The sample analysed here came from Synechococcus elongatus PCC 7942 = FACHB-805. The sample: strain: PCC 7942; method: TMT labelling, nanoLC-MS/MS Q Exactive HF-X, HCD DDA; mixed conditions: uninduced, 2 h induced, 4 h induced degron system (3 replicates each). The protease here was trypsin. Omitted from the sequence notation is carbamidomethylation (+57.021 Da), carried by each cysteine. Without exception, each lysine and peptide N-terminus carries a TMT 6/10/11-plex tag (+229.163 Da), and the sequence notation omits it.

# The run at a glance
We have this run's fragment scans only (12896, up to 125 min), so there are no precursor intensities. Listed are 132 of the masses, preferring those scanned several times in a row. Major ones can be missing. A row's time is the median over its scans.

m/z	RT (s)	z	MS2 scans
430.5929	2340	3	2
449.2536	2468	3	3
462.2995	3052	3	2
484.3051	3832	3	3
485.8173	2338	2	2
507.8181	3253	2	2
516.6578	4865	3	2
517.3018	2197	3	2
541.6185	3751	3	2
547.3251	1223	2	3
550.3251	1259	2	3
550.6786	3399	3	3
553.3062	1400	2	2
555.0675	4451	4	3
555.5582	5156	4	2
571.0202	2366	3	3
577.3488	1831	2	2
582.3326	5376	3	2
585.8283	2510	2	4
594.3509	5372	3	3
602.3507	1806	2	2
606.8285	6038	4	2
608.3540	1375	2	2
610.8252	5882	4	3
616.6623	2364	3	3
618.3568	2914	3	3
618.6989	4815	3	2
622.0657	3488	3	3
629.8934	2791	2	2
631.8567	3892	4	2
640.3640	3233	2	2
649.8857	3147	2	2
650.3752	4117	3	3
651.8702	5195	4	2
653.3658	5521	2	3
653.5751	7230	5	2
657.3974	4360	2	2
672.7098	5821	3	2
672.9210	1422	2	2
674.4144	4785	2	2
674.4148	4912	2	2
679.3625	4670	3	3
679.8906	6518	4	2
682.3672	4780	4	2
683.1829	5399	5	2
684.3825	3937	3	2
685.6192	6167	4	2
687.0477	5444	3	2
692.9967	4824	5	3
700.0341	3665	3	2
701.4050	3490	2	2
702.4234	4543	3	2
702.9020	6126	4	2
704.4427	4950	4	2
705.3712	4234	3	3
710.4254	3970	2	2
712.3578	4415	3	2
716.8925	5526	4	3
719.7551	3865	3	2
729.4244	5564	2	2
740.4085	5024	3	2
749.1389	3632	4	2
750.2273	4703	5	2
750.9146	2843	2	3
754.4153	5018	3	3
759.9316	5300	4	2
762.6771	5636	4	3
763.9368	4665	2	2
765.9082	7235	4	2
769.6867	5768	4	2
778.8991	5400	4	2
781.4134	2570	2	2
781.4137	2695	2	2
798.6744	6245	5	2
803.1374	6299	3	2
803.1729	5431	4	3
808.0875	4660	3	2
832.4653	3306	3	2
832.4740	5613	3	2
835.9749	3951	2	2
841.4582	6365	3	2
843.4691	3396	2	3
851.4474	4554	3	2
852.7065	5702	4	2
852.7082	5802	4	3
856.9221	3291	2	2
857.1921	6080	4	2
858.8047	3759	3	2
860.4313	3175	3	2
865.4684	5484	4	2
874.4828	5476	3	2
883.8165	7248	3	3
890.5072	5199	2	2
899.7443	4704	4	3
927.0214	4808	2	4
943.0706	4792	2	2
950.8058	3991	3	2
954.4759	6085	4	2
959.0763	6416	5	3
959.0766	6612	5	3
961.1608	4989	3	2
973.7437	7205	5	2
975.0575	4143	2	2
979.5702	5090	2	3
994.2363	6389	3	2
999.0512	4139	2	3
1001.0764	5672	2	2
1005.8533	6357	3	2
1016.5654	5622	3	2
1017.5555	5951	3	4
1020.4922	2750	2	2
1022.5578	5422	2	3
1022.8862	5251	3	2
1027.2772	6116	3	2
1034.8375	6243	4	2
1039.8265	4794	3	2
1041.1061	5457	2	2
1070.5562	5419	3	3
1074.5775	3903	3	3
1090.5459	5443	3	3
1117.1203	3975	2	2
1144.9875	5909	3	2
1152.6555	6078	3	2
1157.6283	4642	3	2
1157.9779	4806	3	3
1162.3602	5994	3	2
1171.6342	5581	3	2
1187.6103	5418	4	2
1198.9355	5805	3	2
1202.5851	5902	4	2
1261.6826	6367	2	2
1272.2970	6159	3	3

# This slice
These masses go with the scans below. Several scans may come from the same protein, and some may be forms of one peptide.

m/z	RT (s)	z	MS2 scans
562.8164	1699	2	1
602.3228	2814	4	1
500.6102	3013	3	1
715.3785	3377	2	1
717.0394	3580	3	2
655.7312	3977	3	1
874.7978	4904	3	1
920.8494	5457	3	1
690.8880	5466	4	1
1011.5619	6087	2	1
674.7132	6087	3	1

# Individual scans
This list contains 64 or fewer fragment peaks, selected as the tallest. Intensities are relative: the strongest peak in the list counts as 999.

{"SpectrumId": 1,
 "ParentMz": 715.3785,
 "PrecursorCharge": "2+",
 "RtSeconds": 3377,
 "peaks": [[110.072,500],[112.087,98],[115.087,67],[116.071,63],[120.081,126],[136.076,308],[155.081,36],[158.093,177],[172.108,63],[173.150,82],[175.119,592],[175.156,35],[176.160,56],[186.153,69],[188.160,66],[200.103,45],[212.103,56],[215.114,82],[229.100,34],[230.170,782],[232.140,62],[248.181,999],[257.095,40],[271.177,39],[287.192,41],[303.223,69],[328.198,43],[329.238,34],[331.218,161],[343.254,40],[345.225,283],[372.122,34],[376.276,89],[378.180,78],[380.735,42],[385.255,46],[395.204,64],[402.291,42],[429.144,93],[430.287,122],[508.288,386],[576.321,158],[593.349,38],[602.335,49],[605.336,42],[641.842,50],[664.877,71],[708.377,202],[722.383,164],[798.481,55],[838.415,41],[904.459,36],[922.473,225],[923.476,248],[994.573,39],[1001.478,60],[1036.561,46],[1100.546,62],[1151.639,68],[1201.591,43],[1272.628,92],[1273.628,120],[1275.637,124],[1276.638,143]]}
Proposed peptide: TVYDVDIYGR
Est. probability: 99%
Source protein: Biotin carboxylase (Synpcc7942_1451, Q31N88)
Fragment annotation: 112.087 immonium R-NH3; 136.076 immonium Y; 158.093 y1-NH3; 175.119 y1; 215.114 y2-NH3; 230.170 intact tag; 232.140 y2; 303.223 a1; 331.218 b1; 378.180 y3-NH3; 395.204 y3; 402.291 a2; 430.287 b2; 508.288 y4; 593.349 b3; 708.377 b4; 722.383 y6; 904.459 b6-H2O; 922.473 b6; 923.476 b6+i

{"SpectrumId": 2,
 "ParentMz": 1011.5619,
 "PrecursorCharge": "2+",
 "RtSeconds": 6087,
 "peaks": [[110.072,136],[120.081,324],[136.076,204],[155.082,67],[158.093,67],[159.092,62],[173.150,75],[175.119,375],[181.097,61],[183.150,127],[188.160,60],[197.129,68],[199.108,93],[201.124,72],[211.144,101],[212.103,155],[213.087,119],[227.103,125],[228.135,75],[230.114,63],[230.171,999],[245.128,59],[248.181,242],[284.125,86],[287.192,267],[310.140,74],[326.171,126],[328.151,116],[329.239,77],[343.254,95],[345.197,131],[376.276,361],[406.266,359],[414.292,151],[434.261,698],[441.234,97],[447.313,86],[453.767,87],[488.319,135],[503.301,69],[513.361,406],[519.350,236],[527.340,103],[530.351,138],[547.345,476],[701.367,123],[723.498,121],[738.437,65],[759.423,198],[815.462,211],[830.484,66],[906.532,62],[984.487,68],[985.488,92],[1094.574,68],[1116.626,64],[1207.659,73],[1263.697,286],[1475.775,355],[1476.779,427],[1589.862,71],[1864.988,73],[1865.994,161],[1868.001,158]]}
Proposed peptide: GFLPDFSTIPTEILSR
Est. probability: 99%
Source protein: Aminotransferase (Synpcc7942_1794, Q31M95)
Fragment annotation: 120.081 immonium F; 158.093 y1-NH3; 175.119 y1; 230.171 intact tag; 245.128 y2-NH3; 287.192 b1; 310.140 int. PTE-H2O; 326.171 int. LPD; 328.151 int. PTE; 406.266 a2; 434.261 b2; 441.234 int. IPTE; 488.319 y4; 519.350 a3; 547.345 b3; 759.423 b5; 815.462 y7; 1094.574 b8; 1116.626 y10; 1207.659 b9; 1263.697 y11; 1475.775 y13; 1476.779 y13+i

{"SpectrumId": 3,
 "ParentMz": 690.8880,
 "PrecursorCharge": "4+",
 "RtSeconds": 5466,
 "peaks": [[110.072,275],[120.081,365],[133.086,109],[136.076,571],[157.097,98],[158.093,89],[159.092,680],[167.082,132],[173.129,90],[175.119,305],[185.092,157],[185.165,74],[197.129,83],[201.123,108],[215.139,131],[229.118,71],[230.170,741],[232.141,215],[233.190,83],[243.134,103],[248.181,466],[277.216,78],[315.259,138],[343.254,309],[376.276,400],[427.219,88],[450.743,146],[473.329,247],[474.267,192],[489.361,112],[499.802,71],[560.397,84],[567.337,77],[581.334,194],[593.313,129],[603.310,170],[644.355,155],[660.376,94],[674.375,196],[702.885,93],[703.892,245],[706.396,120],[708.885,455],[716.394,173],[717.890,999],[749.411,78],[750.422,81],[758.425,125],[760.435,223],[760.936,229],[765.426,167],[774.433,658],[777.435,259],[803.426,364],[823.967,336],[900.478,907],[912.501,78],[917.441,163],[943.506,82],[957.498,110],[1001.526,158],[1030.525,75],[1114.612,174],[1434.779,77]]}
Proposed peptide: LPYRPAAYWSLVLTPSLELEGR
Est. probability: 99%
Source protein: tRNA threonylcarbamoyladenosine biosynthesis protein TsaE (Synpcc7942_0387, Q31RA0)
Fragment annotation: 136.076 immonium Y; 157.097 int. PS-CO; 158.093 y1-NH3; 159.092 immonium W; 167.082 int. PS-H2O; 173.129 int. SL-CO; 175.119 y1; 185.092 int. PS; 197.129 int. LT-H2O; 201.123 int. SL; 215.139 int. LT; 230.170 intact tag; 232.141 y2; 243.134 int. LE; 315.259 a1; 343.254 b1; 427.219 int. PSLE; 450.743 y8^2; 474.267 y4; 499.802 b7^2; 581.334 b8^2; 603.310 y5; 674.375 b9^2; 708.885 b10-H2O^2; 716.394 y6; 717.890 b10^2; 765.426 b11-H2O^2; 774.433 b11^2; 803.426 y7; 823.967 b12^2; 900.478 y8; 1001.526 y9; 1114.612 y10; 1434.779 b10

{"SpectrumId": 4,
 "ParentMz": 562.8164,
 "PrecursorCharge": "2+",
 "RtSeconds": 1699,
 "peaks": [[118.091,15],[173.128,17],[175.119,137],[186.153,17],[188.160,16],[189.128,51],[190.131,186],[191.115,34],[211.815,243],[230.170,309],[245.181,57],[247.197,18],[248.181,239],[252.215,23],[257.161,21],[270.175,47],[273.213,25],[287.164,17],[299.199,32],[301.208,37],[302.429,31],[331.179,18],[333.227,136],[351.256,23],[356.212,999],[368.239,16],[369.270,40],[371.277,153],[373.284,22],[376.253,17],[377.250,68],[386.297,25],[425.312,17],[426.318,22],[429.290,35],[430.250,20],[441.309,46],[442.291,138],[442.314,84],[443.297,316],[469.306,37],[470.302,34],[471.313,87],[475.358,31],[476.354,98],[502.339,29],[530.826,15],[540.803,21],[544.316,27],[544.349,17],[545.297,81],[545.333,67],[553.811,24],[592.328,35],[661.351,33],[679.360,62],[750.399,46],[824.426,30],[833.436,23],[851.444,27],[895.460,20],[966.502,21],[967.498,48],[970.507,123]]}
Proposed peptide: ASGFSATVR
Est. probability: 90%
Source protein: Biotin carboxylase (Synpcc7942_1451, Q31N88)
Fragment annotation: 175.119 y1; 230.170 intact tag; 257.161 y2-NH3; 273.213 a1; 301.208 b1; 553.811 prec-H2O^2; 592.328 b4; 661.351 b5-H2O; 679.360 b5; 750.399 b6; 824.426 y8; 833.436 b7-H2O; 851.444 b7

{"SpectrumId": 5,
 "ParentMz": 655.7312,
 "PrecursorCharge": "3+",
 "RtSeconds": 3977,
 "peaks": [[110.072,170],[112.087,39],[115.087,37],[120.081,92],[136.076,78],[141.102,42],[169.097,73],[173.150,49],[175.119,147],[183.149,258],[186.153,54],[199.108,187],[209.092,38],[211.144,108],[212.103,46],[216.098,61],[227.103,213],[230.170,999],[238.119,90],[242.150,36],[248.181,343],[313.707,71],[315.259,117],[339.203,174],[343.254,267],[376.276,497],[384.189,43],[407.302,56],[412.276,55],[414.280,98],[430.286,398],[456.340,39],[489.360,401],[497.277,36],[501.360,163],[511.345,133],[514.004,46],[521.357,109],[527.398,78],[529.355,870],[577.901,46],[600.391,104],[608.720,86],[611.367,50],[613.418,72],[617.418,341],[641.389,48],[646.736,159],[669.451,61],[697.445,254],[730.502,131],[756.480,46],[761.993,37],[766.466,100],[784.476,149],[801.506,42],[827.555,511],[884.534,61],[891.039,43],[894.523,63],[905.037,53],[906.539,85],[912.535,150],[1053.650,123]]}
Proposed peptide: ISVPASQPEPLQLK
Est. probability: 99%
Source protein: Biotin carboxylase (Synpcc7942_1451, Q31N88)
Fragment annotation: 141.102 int. PA-CO; 169.097 int. PA; 183.149 int. PL-CO; 199.108 int. PE-CO; 209.092 int. PE-H2O; 211.144 int. PL; 216.098 int. SQ; 227.103 int. PE; 230.170 intact tag; 242.150 int. LQ; 315.259 a1; 339.203 int. PLQ; 343.254 b1; 376.276 y1; 384.189 int. PASQ; 412.276 b2-H2O; 414.280 y5^2; 430.286 b2; 489.360 y2; 501.360 a3; 511.345 b3-H2O; 529.355 b3; 600.391 y3-NH3; 617.418 y3; 669.451 a5; 697.445 b5; 730.502 y4; 756.480 a6; 766.466 b6-H2O; 784.476 b6; 827.555 y5; 884.534 a7; 894.523 b7-H2O; 912.535 b7; 1053.650 y7

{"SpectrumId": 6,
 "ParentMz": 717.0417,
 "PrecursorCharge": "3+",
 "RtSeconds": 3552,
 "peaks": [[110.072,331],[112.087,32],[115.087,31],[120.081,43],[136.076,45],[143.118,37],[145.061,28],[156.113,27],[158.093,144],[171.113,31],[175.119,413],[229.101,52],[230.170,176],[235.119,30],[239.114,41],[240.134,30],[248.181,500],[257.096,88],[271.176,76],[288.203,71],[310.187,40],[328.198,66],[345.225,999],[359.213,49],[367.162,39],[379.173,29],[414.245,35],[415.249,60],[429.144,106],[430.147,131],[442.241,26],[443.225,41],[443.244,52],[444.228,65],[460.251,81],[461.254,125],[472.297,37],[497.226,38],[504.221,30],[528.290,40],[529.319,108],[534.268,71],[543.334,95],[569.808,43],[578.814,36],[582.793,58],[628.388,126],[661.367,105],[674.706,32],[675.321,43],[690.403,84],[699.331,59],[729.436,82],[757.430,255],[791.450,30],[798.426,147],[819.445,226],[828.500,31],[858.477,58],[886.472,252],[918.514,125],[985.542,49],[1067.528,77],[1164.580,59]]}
Proposed peptide: LGEVEEVPPGDHPFEIR
Est. probability: 99%
Source protein: Biotin carboxylase (Synpcc7942_1451, Q31N88)
Fragment annotation: 110.072 immonium H; 112.087 immonium R-NH3; 120.081 immonium F; 158.093 y1-NH3; 175.119 y1; 230.170 intact tag; 271.176 y2-NH3; 288.203 y2; 367.162 int. PPGD; 504.221 int. PPGDH; 529.319 b3; 534.268 y9^2; 582.793 y10^2; 628.388 b4; 661.367 y5; 729.436 a5; 757.430 b5; 798.426 y6; 858.477 a6; 886.472 b6; 985.542 b7; 1067.528 y9; 1164.580 y10

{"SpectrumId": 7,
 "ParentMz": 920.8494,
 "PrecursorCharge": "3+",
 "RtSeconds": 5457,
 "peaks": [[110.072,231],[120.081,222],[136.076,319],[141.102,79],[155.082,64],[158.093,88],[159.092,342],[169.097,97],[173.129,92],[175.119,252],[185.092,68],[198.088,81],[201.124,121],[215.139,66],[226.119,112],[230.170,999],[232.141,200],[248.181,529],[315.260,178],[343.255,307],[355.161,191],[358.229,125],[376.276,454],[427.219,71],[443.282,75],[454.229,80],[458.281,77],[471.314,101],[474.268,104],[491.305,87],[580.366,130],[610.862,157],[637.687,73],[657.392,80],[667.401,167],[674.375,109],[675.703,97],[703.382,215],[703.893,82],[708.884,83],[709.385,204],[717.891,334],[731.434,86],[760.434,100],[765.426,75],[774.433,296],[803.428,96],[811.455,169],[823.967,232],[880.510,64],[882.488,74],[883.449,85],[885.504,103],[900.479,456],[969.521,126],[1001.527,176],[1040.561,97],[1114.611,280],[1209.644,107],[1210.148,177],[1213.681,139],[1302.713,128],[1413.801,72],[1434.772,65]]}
Same neutral mass as scan 3, in a different charge state and at about the same time. The peaks in common include scan 3's b12^2, y1, y2, y4, y7, y8, y9 and y10.
Proposed peptide: LPYRPAAYWSLVLTPSLELEGR
Est. probability: 99%
Source protein: tRNA threonylcarbamoyladenosine biosynthesis protein TsaE (Synpcc7942_0387, Q31RA0)
Fragment annotation: 136.076 immonium Y; 141.102 int. PA-CO; 158.093 y1-NH3; 159.092 immonium W; 169.097 int. PA; 173.129 int. SL-CO; 175.119 y1; 185.092 int. PS; 201.124 int. SL; 215.139 int. LT; 230.170 intact tag; 232.141 y2; 315.260 a1; 343.255 b1; 427.219 int. PSLE; 474.268 y4; 674.375 b9^2; 708.884 b10-H2O^2; 717.891 b10^2; 765.426 b11-H2O^2; 774.433 b11^2; 803.428 y7; 823.967 b12^2; 880.510 b13^2; 883.449 y8-NH3; 900.479 y8; 1001.527 y9; 1114.611 y10; 1209.644 y21^2; 1210.148 y21^2+i; 1213.681 y11; 1413.801 y13; 1434.772 b10

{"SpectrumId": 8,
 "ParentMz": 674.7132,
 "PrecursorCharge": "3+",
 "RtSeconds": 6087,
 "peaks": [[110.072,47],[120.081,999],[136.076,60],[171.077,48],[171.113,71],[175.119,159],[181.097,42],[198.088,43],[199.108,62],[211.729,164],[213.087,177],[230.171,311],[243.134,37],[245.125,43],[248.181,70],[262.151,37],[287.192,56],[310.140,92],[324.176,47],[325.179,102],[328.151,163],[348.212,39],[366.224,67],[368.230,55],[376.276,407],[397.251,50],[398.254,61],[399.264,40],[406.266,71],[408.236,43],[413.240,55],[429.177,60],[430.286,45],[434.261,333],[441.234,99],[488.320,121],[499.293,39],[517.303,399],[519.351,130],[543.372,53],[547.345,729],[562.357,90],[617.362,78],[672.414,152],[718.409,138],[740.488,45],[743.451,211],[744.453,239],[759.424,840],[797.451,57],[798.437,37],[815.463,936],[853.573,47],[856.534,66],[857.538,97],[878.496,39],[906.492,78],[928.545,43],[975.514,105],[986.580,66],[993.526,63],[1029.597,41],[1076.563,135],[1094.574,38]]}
The same neutral mass as scan 2, at another charge and at about the same time. Shared peaks include that scan's b1, b2, b3, b5, b8, y1, y4 and y7.
Proposed peptide: GFLPDFSTIPTEILSR
Est. probability: 99%
Source protein: Aminotransferase (Synpcc7942_1794, Q31M95)
Fragment annotation: 120.081 immonium F; 171.113 int. PT-CO; 175.119 y1; 181.097 int. PT-H2O; 199.108 int. PT; 213.087 int. PD; 230.171 intact tag; 243.134 int. EI; 245.125 y2-NH3; 262.151 y2; 287.192 b1; 310.140 int. PTE-H2O; 328.151 int. PTE; 406.266 a2; 408.236 y7^2; 413.240 int. TIPT; 434.261 b2; 441.234 int. IPTE; 488.320 y4; 519.351 a3; 547.345 b3; 617.362 y5; 718.409 y6; 759.424 b5; 797.451 y7-H2O; 798.437 y7-NH3; 815.463 y7; 878.496 a6; 906.492 b6; 928.545 y8; 975.514 b7-H2O; 993.526 b7; 1029.597 y9; 1076.563 b8-H2O; 1094.574 b8

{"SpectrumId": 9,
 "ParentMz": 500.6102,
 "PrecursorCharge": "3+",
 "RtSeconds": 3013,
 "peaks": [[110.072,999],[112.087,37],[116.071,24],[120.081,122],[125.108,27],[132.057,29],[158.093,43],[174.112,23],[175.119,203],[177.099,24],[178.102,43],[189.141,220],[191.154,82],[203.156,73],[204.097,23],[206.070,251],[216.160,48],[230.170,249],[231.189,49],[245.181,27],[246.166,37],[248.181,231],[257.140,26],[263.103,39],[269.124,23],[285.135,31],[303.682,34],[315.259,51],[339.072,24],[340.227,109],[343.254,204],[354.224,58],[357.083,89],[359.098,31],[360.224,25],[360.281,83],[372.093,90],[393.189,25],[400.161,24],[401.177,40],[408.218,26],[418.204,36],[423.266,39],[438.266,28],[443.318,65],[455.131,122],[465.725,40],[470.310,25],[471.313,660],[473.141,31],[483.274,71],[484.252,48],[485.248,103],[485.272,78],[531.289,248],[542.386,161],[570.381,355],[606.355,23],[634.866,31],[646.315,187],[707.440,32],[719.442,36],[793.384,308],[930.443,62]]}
Proposed peptide: LQVHFDLNER
Est. probability: 99%
Source protein: DNA topoisomerase (ATP-hydrolyzing) (Synpcc7942_1694, Q31MJ5)
Fragment annotation: 110.072 immonium H; 112.087 immonium R-NH3; 120.081 immonium F; 158.093 y1-NH3; 175.119 y1; 230.170 intact tag; 257.140 y4-H2O^2; 263.103 int. FD; 285.135 int. HF; 315.259 a1; 343.254 b1; 354.224 b4^2; 400.161 int. HFD; 401.177 y3-NH3; 418.204 y3; 443.318 a2; 465.725 y7^2; 471.313 b2; 485.272 b6^2; 531.289 y4; 542.386 a3; 570.381 b3; 646.315 y5; 707.440 b4; 793.384 y6; 930.443 y7

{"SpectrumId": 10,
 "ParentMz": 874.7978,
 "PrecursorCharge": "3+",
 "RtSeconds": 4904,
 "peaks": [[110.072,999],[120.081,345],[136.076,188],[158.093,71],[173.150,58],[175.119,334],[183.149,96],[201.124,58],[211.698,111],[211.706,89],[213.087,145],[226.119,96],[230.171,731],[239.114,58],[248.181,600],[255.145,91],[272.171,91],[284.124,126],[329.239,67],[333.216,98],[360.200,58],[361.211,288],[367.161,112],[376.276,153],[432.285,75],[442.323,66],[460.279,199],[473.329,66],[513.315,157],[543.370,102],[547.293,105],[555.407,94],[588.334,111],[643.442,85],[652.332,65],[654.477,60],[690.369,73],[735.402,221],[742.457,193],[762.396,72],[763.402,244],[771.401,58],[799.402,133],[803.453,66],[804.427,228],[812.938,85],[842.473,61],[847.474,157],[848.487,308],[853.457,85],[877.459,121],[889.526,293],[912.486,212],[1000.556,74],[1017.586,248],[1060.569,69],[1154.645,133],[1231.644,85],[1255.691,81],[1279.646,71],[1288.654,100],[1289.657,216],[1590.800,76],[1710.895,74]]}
Proposed peptide: M[Oxidation]QFFLPDATATHQFGVLLGQR
Est. probability: 99%
Source protein: tRNA threonylcarbamoyladenosine biosynthesis protein TsaE (Synpcc7942_0387, Q31RA0)
Fragment annotation: 110.072 immonium H; 120.081 immonium F; 158.093 y1-NH3; 175.119 y1; 230.171 intact tag; 284.124 int. PDA; 360.200 y3; 588.334 b3-CH4SO; 652.332 b3; 735.402 b4-CH4SO; 742.457 y7; 771.401 a4; 799.402 b4; 848.487 b5-CH4SO; 853.457 prec-CH4SO^3; 889.526 y8; 912.486 b5; 1000.556 y9-NH3; 1017.586 y9; 1060.569 b7-CH4SO; 1154.645 y10; 1255.691 y11; 1710.895 y16

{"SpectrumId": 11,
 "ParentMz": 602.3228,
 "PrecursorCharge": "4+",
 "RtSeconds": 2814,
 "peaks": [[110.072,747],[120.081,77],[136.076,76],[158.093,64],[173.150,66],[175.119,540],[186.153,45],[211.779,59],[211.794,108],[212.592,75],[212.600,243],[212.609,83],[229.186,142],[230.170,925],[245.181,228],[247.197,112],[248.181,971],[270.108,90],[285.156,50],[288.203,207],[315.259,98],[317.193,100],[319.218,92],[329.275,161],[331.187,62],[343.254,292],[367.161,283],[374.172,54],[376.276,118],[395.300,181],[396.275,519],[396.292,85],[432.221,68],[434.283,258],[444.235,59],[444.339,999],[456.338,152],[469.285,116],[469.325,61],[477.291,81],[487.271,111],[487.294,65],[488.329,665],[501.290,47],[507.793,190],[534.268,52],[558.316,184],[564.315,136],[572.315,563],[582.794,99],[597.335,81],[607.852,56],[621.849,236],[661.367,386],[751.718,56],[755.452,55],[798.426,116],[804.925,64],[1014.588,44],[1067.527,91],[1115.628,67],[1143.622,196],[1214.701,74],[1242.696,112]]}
Against scan 6, this peptide measures about 257.16 Da heavier. The peaks in common include that scan's y1, y2, y5, y6, y9, y9^2 and y10^2. Shifted by that mass: that scan's b5 to 1014.588 (b7 here), b6 to 1143.622 (b8 here), b7 to 1242.696 (b9 here).
Proposed peptide: TRLGEVEEVPPGDHPFEIR
Est. probability: 99%
Source protein: Biotin carboxylase (Synpcc7942_1451, Q31N88)
Fragment annotation: 110.072 immonium H; 120.081 immonium F; 158.093 y1-NH3; 175.119 y1; 230.170 intact tag; 270.108 int. PGD; 288.203 y2; 331.187 y5^2; 367.161 int. PPGD; 374.172 int. PFE; 507.793 b7^2; 534.268 y9^2; 564.315 y4; 572.315 b8^2; 582.794 y10^2; 621.849 b9^2; 661.367 y5; 798.426 y6; 804.925 b13^2; 1014.588 b7; 1067.527 y9; 1115.628 a8; 1143.622 b8; 1214.701 a9; 1242.696 b9

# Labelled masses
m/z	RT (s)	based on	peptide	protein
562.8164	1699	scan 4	ASGFSATVR	Biotin carboxylase (Q31N88)
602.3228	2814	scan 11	TRLGEVEEVPPGDHPFEIR	Biotin carboxylase (Q31N88)
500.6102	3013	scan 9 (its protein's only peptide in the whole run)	LQVHFDLNER	DNA topoisomerase (ATP-hydrolyzing) (Q31MJ5) (rests on one peptide)
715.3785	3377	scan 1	TVYDVDIYGR	Biotin carboxylase (Q31N88)
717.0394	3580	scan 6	LGEVEEVPPGDHPFEIR	Biotin carboxylase (Q31N88)
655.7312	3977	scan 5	ISVPASQPEPLQLK	Biotin carboxylase (Q31N88)
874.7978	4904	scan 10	M[Oxidation]QFFLPDATATHQFGVLLGQR	tRNA threonylcarbamoyladenosine biosynthesis protein TsaE (Q31RA0)
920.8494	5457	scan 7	LPYRPAAYWSLVLTPSLELEGR	tRNA threonylcarbamoyladenosine biosynthesis protein TsaE (Q31RA0)
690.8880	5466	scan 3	LPYRPAAYWSLVLTPSLELEGR	tRNA threonylcarbamoyladenosine biosynthesis protein TsaE (Q31RA0)
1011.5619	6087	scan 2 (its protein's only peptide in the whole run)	GFLPDFSTIPTEILSR	Aminotransferase (Q31M95) (rests on one peptide)
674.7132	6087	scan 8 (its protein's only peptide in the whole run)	GFLPDFSTIPTEILSR	Aminotransferase (Q31M95) (rests on one peptide)

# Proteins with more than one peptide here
- Scans 1, 4, 5, 6 and 11: 5 peptides of Biotin carboxylase (Synpcc7942_1451, Q31N88). These scans cover residues 74-83, 97-129 and 133-141 of its 153 residues.
- Scans 3, 7 and 10: 2 peptides of tRNA threonylcarbamoyladenosine biosynthesis protein TsaE (Synpcc7942_0387, Q31RA0). These scans cover residues 1-21 and 113-134 of its 168 residues.